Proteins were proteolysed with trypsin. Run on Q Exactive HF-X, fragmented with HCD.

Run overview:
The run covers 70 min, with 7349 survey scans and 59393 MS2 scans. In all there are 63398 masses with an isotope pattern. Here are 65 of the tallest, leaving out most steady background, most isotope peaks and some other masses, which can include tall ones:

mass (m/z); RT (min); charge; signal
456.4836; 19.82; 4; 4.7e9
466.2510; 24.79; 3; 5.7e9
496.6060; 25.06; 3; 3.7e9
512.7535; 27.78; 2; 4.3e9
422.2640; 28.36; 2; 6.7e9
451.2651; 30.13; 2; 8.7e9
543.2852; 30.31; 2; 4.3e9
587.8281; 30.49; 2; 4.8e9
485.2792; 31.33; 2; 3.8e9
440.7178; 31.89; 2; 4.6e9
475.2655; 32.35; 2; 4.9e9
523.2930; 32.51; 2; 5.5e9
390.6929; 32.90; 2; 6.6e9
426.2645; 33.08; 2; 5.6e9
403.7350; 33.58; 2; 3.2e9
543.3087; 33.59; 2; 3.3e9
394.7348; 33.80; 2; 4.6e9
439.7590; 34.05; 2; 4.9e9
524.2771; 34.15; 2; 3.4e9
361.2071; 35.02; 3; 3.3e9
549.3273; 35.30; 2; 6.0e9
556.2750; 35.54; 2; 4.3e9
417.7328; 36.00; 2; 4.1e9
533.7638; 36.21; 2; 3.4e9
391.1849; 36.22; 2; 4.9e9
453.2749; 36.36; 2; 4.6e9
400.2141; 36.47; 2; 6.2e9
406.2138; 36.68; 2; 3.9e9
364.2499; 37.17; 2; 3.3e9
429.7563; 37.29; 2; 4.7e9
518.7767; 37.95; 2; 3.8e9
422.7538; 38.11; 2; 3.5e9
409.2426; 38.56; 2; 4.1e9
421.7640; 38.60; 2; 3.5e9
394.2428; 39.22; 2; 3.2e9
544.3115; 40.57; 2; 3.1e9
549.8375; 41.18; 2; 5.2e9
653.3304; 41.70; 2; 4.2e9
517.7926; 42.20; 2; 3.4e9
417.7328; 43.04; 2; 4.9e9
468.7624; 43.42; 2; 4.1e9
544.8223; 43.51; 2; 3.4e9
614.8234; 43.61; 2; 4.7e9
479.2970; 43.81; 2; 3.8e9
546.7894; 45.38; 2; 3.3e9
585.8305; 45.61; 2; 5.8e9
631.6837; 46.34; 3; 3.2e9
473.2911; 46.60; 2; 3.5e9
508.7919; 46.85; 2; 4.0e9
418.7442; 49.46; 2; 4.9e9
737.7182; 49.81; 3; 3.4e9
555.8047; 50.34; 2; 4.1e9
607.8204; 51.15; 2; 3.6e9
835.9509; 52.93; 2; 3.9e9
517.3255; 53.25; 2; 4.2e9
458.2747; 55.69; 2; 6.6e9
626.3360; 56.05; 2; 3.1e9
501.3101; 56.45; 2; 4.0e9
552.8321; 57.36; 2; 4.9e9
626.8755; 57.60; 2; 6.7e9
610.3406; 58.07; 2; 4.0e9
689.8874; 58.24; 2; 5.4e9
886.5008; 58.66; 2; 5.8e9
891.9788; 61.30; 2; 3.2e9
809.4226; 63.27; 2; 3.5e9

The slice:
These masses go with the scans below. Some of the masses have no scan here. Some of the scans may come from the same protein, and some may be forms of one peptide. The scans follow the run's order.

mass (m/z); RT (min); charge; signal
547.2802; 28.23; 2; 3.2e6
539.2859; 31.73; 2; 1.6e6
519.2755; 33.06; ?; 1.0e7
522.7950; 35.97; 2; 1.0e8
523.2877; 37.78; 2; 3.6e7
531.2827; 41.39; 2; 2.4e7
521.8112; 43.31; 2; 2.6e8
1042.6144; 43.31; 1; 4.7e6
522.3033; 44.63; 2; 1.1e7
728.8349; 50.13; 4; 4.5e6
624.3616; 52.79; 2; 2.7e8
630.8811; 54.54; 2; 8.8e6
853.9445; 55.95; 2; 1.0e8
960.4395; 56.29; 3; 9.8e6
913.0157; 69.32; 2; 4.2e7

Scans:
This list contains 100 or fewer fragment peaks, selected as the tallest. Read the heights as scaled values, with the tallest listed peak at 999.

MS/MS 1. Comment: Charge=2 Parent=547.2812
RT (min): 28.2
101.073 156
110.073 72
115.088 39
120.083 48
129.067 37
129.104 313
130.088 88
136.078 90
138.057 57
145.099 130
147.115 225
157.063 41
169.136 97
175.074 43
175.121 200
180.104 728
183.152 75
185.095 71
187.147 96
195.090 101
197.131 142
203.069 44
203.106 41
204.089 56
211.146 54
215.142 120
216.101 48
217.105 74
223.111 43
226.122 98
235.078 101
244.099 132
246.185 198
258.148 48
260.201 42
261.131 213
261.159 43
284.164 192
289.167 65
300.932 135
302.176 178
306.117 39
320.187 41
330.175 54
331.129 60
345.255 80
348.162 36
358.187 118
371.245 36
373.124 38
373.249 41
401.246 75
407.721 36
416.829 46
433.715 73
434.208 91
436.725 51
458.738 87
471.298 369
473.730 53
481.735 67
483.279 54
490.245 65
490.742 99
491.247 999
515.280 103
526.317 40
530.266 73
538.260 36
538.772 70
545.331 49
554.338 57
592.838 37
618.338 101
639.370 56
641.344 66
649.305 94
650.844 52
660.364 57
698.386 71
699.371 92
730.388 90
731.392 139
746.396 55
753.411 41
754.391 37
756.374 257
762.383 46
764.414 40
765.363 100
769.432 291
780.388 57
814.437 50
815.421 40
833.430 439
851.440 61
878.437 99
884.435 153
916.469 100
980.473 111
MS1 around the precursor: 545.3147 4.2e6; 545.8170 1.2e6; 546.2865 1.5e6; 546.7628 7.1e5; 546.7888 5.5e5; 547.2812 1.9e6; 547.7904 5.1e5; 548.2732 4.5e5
Proposed peptide: IM(+15.99)SQM(+15.99)PNLK
Probability: 99%
Competing matches: none close
Explained peaks:
  147.115 y1
  260.201 y2
  471.298 y4
  618.338 y5
  746.396 y6
  833.430 y7
  980.473 y8
  490.742 y8²⁺
  261.131 b2
  348.162 b3
  129.104 y1-H2O
  130.088 y1-NH3
  554.338 y5-CH4SO
  769.432 y7-CH4SO
  815.421 y7-H2O
  916.469 y8-CH4SO
  458.738 y8-CH4SO²⁺
  481.735 y8-H2O²⁺
  197.131 b2-CH4SO
  284.164 b3-CH4SO
  515.280 p-CH4SO²⁺
  538.772 p-NH3²⁺
  101.073 Imm-Q

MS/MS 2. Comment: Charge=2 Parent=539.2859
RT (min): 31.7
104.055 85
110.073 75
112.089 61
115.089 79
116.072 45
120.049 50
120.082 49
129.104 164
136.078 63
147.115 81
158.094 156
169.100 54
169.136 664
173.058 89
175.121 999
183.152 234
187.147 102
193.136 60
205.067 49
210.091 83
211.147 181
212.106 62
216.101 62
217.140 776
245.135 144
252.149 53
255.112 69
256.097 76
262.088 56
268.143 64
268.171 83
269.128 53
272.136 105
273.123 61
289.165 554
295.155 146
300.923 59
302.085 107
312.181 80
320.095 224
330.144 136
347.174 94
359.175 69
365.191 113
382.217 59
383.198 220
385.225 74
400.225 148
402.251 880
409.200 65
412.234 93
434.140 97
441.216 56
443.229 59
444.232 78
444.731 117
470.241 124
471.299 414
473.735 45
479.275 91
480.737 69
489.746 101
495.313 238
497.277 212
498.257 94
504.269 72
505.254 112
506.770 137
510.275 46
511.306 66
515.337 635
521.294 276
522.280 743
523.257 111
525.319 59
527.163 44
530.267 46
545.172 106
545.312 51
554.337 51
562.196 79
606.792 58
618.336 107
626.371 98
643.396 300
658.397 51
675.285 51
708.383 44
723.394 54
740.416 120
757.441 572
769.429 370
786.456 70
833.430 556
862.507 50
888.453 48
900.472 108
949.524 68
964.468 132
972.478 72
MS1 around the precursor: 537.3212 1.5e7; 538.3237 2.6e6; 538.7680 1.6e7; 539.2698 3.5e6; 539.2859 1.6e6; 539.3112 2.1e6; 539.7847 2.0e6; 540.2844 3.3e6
Compared with scan 1, this peptide measures about 15.99 Da lighter. The peaks in common include that scan's y1, y4, y5 and y7. Shifted by that mass: scan 1's b2 to 245.135, y8 to 964.468.
Proposed peptide: IMSQM(+15.99)PNLK
Probability: 90%
Competing matches: none close
Explained peaks:
  147.115 y1
  471.299 y4
  618.336 y5
  833.430 y7
  964.468 y8
  245.135 b2
  129.104 y1-H2O
  554.337 y5-CH4SO
  365.191 y6-NH3²⁺
  769.429 y7-CH4SO
  900.472 y8-CH4SO
  473.735 y8-H2O²⁺
  217.140 a2
  104.055 Imm-M
Probable second peptide in the scan: DGM(+15.99)NQILNR [z=2] - b2 173.058, y1 175.121, y2 289.165, b3 320.095, y3 402.251, b4 434.140, y4 515.337, b5 562.196, y5 643.396, b6 675.285, y6 757.441

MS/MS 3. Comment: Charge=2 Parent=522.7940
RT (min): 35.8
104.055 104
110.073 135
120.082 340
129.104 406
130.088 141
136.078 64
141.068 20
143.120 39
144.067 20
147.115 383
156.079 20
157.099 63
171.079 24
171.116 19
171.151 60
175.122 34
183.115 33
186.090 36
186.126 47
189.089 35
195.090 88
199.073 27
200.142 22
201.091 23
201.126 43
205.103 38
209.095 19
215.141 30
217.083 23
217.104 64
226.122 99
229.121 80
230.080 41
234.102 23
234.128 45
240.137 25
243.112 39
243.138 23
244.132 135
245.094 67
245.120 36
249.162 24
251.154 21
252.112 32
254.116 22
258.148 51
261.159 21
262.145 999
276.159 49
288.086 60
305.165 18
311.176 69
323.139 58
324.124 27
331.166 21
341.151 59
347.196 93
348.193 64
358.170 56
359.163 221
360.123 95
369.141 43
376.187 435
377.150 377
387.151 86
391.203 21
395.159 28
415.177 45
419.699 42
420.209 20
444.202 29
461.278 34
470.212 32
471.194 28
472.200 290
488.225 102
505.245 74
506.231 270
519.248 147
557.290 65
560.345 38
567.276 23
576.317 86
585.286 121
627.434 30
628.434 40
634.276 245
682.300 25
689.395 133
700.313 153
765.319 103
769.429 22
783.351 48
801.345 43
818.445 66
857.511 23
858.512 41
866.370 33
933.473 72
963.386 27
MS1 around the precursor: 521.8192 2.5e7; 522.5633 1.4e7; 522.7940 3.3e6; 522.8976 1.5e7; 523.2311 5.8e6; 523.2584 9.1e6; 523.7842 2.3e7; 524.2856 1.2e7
Proposed peptide: ANGIEVISNK
Probability: 90%
Competing matches: none close
Explained peaks:
  147.115 y1
  261.159 y2
  348.193 y3
  461.278 y4
  560.345 y5
  689.395 y6
  186.090 b2
  243.112 b3
  129.104 y1-H2O
  130.088 y1-NH3
  244.132 y2-NH3
  331.166 y3-NH3
Probable second peptide in the scan: HGGYGLDTMDGDAEK [z=3] - b2 195.090, b3 252.112, y2 276.159, y3 347.196, b4 415.177, b5 472.200, y5 519.248, b6 585.286, y6 634.276, b7 700.313, y7 765.319, y8 866.370

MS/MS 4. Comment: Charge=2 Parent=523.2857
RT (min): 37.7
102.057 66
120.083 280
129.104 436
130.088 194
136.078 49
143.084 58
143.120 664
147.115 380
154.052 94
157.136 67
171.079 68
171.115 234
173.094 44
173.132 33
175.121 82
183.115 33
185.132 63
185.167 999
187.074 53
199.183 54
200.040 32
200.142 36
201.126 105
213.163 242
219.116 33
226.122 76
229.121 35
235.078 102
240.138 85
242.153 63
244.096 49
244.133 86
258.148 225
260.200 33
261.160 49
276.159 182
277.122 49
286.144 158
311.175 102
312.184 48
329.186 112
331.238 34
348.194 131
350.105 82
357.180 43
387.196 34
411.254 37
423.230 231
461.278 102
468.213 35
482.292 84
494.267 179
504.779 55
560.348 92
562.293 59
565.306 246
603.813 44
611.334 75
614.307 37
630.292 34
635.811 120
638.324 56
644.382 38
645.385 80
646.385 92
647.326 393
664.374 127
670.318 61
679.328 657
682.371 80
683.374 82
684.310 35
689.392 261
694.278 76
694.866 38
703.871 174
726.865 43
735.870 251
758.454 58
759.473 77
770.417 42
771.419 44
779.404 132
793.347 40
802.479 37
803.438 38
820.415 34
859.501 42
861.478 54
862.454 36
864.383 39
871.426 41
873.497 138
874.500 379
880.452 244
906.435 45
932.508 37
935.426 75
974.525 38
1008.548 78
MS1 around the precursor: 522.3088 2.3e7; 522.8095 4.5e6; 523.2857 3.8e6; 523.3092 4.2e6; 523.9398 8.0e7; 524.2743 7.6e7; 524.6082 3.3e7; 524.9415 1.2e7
Relative to scan 3, the neutral mass is about 0.98 Da heavier. The peaks in common include scan 3's y1, y2, y3, y4, y5 and y6. Moved by the same mass: scan 3's b2 to 187.074, b3 to 244.096.
Proposed peptide: AN(+0.98)GIEVISNK
Probability: 90%
Competing matches: none close
Explained peaks:
  147.115 y1
  261.160 y2
  348.194 y3
  461.278 y4
  560.348 y5
  689.392 y6
  802.479 y7
  859.501 y8
  974.525 y9
  187.074 b2
  244.096 b3
  357.180 b4
  129.104 y1-H2O
  130.088 y1-NH3
  244.133 y2-NH3
  468.213 b5-H2O
  329.186 a4
  102.057 Imm-E

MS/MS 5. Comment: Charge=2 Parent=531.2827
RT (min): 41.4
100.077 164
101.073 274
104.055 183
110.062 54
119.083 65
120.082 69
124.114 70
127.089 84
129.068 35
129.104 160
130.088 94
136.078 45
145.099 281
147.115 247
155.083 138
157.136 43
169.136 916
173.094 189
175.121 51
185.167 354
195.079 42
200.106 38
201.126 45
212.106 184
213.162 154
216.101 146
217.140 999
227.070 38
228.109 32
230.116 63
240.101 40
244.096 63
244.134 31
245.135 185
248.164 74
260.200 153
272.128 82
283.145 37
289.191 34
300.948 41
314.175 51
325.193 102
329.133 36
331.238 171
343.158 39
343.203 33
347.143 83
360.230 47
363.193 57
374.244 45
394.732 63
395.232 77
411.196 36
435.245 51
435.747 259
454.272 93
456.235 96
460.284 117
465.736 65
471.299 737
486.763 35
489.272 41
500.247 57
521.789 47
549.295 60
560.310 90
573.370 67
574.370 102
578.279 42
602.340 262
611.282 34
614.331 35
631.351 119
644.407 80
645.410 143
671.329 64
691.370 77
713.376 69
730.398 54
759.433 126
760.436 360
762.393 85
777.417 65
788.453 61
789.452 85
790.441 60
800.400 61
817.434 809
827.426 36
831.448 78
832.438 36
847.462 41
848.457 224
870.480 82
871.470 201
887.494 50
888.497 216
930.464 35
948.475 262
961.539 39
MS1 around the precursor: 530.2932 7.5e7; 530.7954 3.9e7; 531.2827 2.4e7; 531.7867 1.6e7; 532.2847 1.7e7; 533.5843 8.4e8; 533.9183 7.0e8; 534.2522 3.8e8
Relative to scan 2, the neutral mass is about 16.01 Da lighter. Shared peaks include scan 2's b2, y1 and y4. Shifted by that mass: scan 2's y5 to 602.340, y7 to 817.434, y8 to 948.475.
Proposed peptide: IMSQMPNLK
Probability: 99%
Competing matches: none close
Explained peaks:
  147.115 y1
  260.200 y2
  374.244 y3
  471.299 y4
  602.340 y5
  730.398 y6
  817.434 y7
  948.475 y8
  245.135 b2
  129.104 y1-H2O
  130.088 y1-NH3
  454.272 y4-NH3
  713.376 y6-NH3
  800.400 y7-NH3
  930.464 y8-H2O
  465.736 y8-H2O²⁺
  217.140 a2
  325.193 int PNL
  329.133 int MSQ-H2O
  347.143 int MSQ
  456.235 int MPNL
  101.073 Imm-Q
  104.055 Imm-M
Probable second peptide in the scan: ATQDALEALK [z=2] - b2 173.094, y3 331.238, y4 460.284, y5 573.370, y6 644.407, y7 759.433, y8 887.494

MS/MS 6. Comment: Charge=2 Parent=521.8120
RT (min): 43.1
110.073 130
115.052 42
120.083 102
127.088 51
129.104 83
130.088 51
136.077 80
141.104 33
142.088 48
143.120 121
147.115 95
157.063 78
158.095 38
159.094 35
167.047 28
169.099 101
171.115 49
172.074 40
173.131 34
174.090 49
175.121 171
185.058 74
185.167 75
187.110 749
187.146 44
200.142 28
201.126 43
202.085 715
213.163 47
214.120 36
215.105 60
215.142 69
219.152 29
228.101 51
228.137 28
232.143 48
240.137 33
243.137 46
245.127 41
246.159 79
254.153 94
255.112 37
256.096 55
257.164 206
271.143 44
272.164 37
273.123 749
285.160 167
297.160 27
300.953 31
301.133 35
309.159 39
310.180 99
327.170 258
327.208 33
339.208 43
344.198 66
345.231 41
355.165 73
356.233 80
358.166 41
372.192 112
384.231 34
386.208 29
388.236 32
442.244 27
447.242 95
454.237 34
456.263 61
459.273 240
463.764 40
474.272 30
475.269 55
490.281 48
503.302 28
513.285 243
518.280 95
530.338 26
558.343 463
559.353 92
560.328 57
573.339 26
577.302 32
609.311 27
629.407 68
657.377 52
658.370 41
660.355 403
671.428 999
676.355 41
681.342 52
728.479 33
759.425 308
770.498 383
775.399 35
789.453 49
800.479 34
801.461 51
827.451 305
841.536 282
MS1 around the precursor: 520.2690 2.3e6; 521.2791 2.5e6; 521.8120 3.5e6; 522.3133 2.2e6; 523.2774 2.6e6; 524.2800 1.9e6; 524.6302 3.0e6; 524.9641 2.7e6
Proposed peptide: SNAVLVNIGR
Probability: 99%
Competing matches: none close
Explained peaks:
  175.121 y1
  232.143 y2
  345.231 y3
  459.273 y4
  558.343 y5
  671.428 y6
  770.498 y7
  841.536 y8
  202.085 b2
  273.123 b3
  372.192 b4
  158.095 y1-NH3
  442.244 y4-NH3
  185.058 b2-NH3
  255.112 b3-H2O
  256.096 b3-NH3
  355.165 b4-NH3
  174.090 a2
  245.127 a3
  344.198 a4
  143.120 int AV-CO
  171.115 int AV
  185.167 int VL-CO
  200.142 int NI-CO
  213.163 int VL
  214.120 int VN
  228.137 int NI
  327.208 int LVN
Probable second peptide in the scan: GGGIVFGPSPR [z=2] - b2 115.052, b3 172.074, b4 285.160, b5 384.231, y4 456.263, y5 513.285, y6 660.355, y7 759.425

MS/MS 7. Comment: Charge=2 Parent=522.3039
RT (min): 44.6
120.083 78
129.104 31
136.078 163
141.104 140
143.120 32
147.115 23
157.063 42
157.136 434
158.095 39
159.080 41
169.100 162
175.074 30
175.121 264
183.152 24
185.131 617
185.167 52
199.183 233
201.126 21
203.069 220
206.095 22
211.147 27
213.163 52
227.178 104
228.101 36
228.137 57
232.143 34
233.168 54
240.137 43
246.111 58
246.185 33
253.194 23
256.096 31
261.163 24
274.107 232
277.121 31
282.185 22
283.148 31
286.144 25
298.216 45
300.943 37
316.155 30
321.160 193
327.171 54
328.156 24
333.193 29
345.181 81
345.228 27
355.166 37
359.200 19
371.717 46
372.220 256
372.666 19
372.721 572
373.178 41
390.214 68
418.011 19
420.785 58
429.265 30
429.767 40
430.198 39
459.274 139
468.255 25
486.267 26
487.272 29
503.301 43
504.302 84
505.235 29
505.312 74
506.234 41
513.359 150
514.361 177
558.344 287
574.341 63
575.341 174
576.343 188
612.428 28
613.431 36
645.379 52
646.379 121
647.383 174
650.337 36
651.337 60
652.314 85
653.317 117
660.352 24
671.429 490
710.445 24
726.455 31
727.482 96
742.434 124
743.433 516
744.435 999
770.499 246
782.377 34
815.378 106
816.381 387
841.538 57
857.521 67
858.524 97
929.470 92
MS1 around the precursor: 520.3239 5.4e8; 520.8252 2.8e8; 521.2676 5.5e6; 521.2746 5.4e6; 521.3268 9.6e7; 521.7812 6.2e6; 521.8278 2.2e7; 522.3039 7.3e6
Against scan 6, the neutral mass is about 0.98 Da heavier. Shared peaks include scan 6's y1, y2, y3, y4, y5, y6, y7 and y8. Shifted by that mass: scan 6's b2 to 203.069, b3 to 274.107, b4 to 373.178.
Proposed peptide: SN(+0.98)AVLVNIGR
Probability: 99%
Competing matches: none close
Explained peaks:
  175.121 y1
  232.143 y2
  345.228 y3
  459.274 y4
  558.344 y5
  671.429 y6
  770.499 y7
  841.538 y8
  203.069 b2
  274.107 b3
  373.178 b4
  486.267 b5
  158.095 y1-NH3
  256.096 b3-H2O
  355.166 b4-H2O
  468.255 b5-H2O
  175.074 a2
  246.111 a3
  345.181 a4
  286.144 int N(+0.98)AV

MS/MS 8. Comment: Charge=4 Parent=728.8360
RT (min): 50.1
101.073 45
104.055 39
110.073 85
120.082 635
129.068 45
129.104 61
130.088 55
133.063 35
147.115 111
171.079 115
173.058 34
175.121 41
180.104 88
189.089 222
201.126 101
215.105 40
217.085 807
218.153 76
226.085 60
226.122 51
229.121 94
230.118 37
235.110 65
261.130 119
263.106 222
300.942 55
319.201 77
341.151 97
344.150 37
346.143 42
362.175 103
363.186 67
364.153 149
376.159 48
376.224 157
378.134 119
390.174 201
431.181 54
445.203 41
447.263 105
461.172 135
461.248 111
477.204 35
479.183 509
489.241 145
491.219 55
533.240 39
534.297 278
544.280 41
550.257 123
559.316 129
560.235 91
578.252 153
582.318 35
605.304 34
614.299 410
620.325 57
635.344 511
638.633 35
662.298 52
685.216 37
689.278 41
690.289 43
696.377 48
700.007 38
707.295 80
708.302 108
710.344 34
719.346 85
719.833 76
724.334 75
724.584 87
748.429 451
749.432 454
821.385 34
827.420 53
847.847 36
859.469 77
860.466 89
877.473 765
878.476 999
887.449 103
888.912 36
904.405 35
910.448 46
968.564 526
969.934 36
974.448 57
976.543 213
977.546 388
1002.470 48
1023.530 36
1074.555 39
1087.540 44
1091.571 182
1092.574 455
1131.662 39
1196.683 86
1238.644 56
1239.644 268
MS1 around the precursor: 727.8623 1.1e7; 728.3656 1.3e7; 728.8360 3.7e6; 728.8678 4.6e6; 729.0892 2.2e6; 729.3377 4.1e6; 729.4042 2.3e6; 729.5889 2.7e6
Proposed peptide: QNDDNDLIAHSDADGMILM(+15.99)MHPVSEK
Probability: 85%
Competing matches: none close
Explained peaks:
  147.115 y1
  559.316 y5
  696.377 y6
  827.420 y7
  974.448 y8
  1087.540 y9
  544.280 y9²⁺
  888.912 y16²⁺
  638.633 y17³⁺
  700.007 y19³⁺
  969.934 b18²⁺
  129.104 y1-H2O
  130.088 y1-NH3
  226.085 b2-NH3
  685.216 b6-NH3
  847.847 b16-H2O²⁺
  101.073 a1
  724.334 p-H2O⁴⁺
  724.584 p-NH3⁴⁺
  104.055 Imm-M
  110.073 Imm-H
Probable second peptide in the scan: TDFDVELTSAGTAK [z=2] - b2 217.085, y2 218.153, y3 319.201, b3 364.153, y4 376.224, y5 447.263, b4 479.183, y6 534.297, b5 578.252, y7 635.344, b6 707.295, y8 748.429, y9 877.473, y10 976.543, y11 1091.571, y12 1238.644

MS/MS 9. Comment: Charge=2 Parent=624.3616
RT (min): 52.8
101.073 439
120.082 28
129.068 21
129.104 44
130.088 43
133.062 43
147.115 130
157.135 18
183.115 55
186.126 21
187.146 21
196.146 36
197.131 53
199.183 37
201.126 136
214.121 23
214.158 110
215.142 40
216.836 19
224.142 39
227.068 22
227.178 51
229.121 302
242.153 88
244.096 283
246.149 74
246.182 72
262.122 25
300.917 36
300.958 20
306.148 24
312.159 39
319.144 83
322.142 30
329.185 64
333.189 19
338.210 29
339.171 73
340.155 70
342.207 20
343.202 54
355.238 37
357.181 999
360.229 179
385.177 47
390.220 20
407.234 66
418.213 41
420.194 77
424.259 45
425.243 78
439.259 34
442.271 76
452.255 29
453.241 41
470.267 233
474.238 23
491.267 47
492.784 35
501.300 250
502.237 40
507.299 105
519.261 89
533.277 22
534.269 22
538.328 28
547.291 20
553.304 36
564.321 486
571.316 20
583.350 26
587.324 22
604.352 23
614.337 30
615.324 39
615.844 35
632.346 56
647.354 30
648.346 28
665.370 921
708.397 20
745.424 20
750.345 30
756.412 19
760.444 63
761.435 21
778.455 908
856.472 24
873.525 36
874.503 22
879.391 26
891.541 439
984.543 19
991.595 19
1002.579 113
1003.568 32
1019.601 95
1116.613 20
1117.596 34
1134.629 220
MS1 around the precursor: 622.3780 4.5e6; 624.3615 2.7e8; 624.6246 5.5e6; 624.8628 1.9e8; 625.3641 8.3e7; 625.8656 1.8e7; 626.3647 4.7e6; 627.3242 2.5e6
Proposed peptide: IDQLLTGFNVK
Probability: 99%
Competing matches: none close
Explained peaks:
  147.115 y1
  246.182 y2
  360.229 y3
  507.299 y4
  564.321 y5
  665.370 y6
  333.189 y6²⁺
  778.455 y7
  891.541 y8
  1019.601 y9
  1134.629 y10
  229.121 b2
  357.181 b3
  470.267 b4
  583.350 b5
  129.104 y1-H2O
  130.088 y1-NH3
  343.202 y3-NH3
  547.291 y5-NH3
  647.354 y6-H2O
  648.346 y6-NH3
  760.444 y7-H2O
  761.435 y7-NH3
  873.525 y8-H2O
  1002.579 y9-NH3
  501.300 y9-H2O²⁺
  1116.613 y10-H2O
  1117.596 y10-NH3
  339.171 b3-H2O
  340.155 b3-NH3
  452.255 b4-H2O
  453.241 b4-NH3
  201.126 a2
  329.185 a3
  442.271 a4
  615.844 p-NH3²⁺
  186.126 int NV-CO
  187.146 int LT-CO
  197.131 int LT-H2O
  199.183 int LL-CO
  214.121 int NV
  214.158 int QL-CO
  215.142 int LT
  227.178 int LL
  242.153 int QL
  244.096 int DQ
  262.122 int FN
  306.148 int TGF
  319.144 int GFN
  355.238 int QLL
  418.213 int GFNV
  420.194 int TGFN
  101.073 Imm-Q
  120.082 Imm-F

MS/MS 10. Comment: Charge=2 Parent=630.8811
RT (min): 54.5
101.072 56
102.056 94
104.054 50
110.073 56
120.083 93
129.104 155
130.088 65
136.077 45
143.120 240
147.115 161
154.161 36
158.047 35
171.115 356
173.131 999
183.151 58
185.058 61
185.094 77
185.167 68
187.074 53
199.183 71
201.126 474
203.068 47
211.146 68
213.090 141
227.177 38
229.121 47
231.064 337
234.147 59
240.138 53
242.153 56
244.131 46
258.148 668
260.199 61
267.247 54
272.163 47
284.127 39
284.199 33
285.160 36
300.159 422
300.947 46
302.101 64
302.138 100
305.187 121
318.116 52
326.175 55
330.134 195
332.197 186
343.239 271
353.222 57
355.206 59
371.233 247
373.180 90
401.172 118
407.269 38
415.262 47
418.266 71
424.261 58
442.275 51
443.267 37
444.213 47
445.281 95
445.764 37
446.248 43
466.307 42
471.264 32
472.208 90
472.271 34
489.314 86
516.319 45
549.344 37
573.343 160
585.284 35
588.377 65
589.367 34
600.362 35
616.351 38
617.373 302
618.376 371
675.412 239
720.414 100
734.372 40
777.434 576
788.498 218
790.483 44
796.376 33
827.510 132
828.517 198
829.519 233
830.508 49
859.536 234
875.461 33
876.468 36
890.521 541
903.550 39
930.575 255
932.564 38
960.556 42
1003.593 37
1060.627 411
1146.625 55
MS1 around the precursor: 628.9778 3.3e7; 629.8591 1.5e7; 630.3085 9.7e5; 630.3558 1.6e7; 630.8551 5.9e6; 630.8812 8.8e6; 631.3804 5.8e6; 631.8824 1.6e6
Proposed peptide: TVGIIGFGAIGQK
Probability: 90%
Competing matches: none close
Explained peaks:
  147.115 y1
  332.197 y3
  445.281 y4
  516.319 y5
  573.343 y6
  720.414 y7
  777.434 y8
  890.521 y9
  445.764 y9²⁺
  1060.627 y11
  201.126 b2
  258.148 b3
  371.233 b4
  129.104 y1-H2O
  130.088 y1-NH3
  240.138 b3-H2O
  353.222 b4-H2O
  466.307 b5-H2O
  173.131 a2
  343.239 a4
  242.153 int GAI
  284.199 int GII
  101.072 Imm-Q
  120.083 Imm-F

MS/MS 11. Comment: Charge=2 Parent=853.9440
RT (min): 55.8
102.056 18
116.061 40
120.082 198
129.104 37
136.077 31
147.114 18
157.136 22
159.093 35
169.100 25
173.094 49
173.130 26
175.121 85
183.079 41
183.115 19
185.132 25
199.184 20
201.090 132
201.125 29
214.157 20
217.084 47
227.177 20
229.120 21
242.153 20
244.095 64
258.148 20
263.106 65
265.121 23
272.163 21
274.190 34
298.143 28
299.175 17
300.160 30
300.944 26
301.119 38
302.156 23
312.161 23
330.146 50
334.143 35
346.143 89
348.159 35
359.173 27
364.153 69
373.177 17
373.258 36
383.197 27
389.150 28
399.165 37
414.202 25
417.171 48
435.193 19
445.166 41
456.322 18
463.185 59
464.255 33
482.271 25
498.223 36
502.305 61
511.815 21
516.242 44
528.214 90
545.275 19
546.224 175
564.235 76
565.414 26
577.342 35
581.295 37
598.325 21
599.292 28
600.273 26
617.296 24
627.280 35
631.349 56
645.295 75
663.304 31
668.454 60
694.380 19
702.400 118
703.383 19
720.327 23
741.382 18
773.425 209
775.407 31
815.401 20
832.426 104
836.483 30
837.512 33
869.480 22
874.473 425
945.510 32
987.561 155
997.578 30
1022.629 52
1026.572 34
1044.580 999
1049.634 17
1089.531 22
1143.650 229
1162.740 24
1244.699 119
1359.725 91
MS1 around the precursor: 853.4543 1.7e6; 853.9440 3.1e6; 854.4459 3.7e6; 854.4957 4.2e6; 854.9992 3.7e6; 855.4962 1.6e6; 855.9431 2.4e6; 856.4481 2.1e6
Proposed peptide: EAFDTVGLTAAEEVVR
Probability: 99%
Competing matches: none close
Explained peaks:
  175.121 y1
  274.190 y2
  373.258 y3
  502.305 y4
  631.349 y5
  773.425 y7
  874.473 y8
  987.561 y9
  1044.580 y10
  1143.650 y11
  1244.699 y12
  1359.725 y13
  201.090 b2
  348.159 b3
  463.185 b4
  564.235 b5
  663.304 b6
  720.327 b7
  1026.572 y10-H2O
  183.079 b2-H2O
  330.146 b3-H2O
  546.224 b5-H2O
  645.295 b6-H2O
  815.401 b8-H2O
  102.056 a1
  173.094 a2
  435.193 a4
  173.130 int TV-CO
  183.115 int TV-H2O
  201.125 int TV
  217.084 int DT
  229.120 int EV
  258.148 int TVG
  263.106 int FD
  272.163 int GLT
  334.143 int AFD
  346.143 int FDT-H2O
  364.153 int FDT
  373.177 int DTVG
  120.082 Imm-F

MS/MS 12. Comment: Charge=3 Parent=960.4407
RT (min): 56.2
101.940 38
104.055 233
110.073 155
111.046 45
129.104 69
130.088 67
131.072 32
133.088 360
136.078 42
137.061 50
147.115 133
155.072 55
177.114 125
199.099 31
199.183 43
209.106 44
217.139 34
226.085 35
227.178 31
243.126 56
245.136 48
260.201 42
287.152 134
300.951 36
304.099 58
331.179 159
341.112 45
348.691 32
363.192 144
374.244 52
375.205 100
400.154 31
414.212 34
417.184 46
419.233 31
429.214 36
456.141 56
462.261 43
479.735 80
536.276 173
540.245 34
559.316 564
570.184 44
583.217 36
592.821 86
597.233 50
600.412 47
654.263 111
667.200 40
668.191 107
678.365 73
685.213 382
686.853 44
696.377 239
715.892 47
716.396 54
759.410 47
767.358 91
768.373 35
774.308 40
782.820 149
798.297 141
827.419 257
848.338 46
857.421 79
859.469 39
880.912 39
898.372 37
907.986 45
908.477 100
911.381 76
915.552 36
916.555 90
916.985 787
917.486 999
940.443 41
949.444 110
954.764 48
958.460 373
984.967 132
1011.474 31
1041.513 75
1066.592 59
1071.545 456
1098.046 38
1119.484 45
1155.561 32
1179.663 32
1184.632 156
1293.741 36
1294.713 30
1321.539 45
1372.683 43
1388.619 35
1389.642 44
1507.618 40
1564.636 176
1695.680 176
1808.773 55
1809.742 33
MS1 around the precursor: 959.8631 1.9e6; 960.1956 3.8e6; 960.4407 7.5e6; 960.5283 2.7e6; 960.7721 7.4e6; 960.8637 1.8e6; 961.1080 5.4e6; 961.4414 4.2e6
Compared with scan 8, this peptide measures about 33.01 Da lighter. The peaks in common include that scan's y1, y5, y6 and y7.
Proposed peptide: (-17.03)-QNDDNDLIAHSDADGMILMMHPVSEK
Probability: 99%
Competing matches: none close
Explained peaks:
  147.115 y1
  363.192 y3
  462.261 y4
  559.316 y5
  696.377 y6
  348.691 y6²⁺
  827.419 y7
  414.212 y7²⁺
  958.460 y8
  479.735 y8²⁺
  1071.545 y9
  536.276 y9²⁺
  1184.632 y10
  592.821 y10²⁺
  1372.683 y12
  686.853 y12²⁺
  880.912 y16²⁺
  949.444 y17²⁺
  984.967 y18²⁺
  1041.513 y19²⁺
  1098.046 y20²⁺
  1155.561 y21²⁺
  226.085 b2
  341.112 b3
  456.141 b4
  570.184 b5
  685.213 b6
  798.297 b7
  911.381 b8
  1119.484 b10
  1321.539 b12
  1507.618 b14
  1564.636 b15
  782.820 b15²⁺
  1695.680 b16
  848.338 b16²⁺
  1808.773 b17
  129.104 y1-H2O
  130.088 y1-NH3
  678.365 y6-H2O
  940.443 y8-H2O
  667.200 b6-H2O
  668.191 b6-NH3
  774.308 b15-NH3²⁺
  954.764 p-NH3³⁺
  199.183 int LI-CO
  209.106 int AH
  217.139 int MI-CO
  227.178 int LI
  245.136 int MI
  304.099 int DGM
  400.154 int MMH
  417.184 int DGMI
  104.055 Imm-M
  110.073 Imm-H

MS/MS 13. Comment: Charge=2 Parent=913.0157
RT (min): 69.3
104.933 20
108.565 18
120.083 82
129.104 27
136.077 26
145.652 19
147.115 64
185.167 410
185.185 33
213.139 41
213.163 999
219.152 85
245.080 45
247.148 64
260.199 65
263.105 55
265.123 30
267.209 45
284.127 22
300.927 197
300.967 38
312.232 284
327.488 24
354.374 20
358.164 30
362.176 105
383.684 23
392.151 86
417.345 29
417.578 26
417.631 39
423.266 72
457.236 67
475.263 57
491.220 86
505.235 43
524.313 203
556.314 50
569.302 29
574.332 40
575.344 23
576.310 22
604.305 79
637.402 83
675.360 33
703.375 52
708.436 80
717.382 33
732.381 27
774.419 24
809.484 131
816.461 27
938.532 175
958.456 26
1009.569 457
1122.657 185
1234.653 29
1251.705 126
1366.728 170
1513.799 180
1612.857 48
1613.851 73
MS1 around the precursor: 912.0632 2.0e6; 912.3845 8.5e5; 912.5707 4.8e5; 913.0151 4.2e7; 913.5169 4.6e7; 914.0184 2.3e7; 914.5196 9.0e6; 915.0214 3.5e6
Proposed peptide: VLVFDEIAETAITYLK
Probability: 99%
Competing matches: none close
Explained peaks:
  147.115 y1
  260.199 y2
  423.266 y3
  524.313 y4
  637.402 y5
  708.436 y6
  809.484 y7
  938.532 y8
  1009.569 y9
  1122.657 y10
  1251.705 y11
  1366.728 y12
  1513.799 y13
  1612.857 y14
  213.163 b2
  312.232 b3
  574.332 b5
  703.375 b6
  816.461 b7
  129.104 y1-H2O
  675.360 y12-NH3²⁺
  185.167 a2
  219.152 int VF-CO
  245.080 int DE
  247.148 int VF
  263.105 int FD
  265.123 int TY
  358.164 int DEI
  362.176 int VFD
  392.151 int FDE
  475.263 int LVFD
  491.220 int VFDE
  505.235 int FDEI
  120.083 Imm-F
  136.077 Imm-Y
  1613.851 y14 13C

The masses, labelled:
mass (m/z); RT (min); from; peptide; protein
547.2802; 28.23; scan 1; IM(+15.99)SQM(+15.99)PNLK; Phosphoglycerate dehydrogenase (A0A9Q3SYZ3)
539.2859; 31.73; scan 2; IMSQM(+15.99)PNLK; Phosphoglycerate dehydrogenase (A0A9Q3SYZ3)
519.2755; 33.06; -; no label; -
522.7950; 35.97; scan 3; ANGIEVISNK; Phosphoglycerate dehydrogenase (A0A9Q3SYZ3)
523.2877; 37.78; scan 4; AN(+0.98)GIEVISNK; Phosphoglycerate dehydrogenase (A0A9Q3SYZ3)
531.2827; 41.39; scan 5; IMSQMPNLK; Phosphoglycerate dehydrogenase (A0A9Q3SYZ3)
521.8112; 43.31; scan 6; SNAVLVNIGR; Phosphoglycerate dehydrogenase (A0A9Q3SYZ3)
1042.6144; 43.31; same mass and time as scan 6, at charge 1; SNAVLVNIGR; Phosphoglycerate dehydrogenase (A0A9Q3SYZ3)
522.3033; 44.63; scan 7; SN(+0.98)AVLVNIGR; Phosphoglycerate dehydrogenase (A0A9Q3SYZ3)
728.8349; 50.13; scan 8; QNDDNDLIAHSDADGMILM(+15.99)MHPVSEK; Phosphoglycerate dehydrogenase (A0A9Q3SYZ3)
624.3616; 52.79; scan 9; IDQLLTGFNVK; Phosphoglycerate dehydrogenase (A0A9Q3SYZ3)
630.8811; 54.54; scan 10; TVGIIGFGAIGQK; Phosphoglycerate dehydrogenase (A0A9Q3SYZ3)
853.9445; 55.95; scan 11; EAFDTVGLTAAEEVVR; Phosphoglycerate dehydrogenase (A0A9Q3SYZ3)
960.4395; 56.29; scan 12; (-17.03)-QNDDNDLIAHSDADGMILMMHPVSEK; Phosphoglycerate dehydrogenase (A0A9Q3SYZ3)
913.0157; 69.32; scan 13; VLVFDEIAETAITYLK; Phosphoglycerate dehydrogenase (A0A9Q3SYZ3)

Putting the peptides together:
- Scans 1, 2, 3, 4, 5, 6, 7, 8, 9, 10, 11, 12 and 13: 8 peptides of Phosphoglycerate dehydrogenase (C122C_0947, A0A9Q3SYZ3). These scans cover residues 4-64, 138-161, 214-223 and 278-293 of its 305 residues.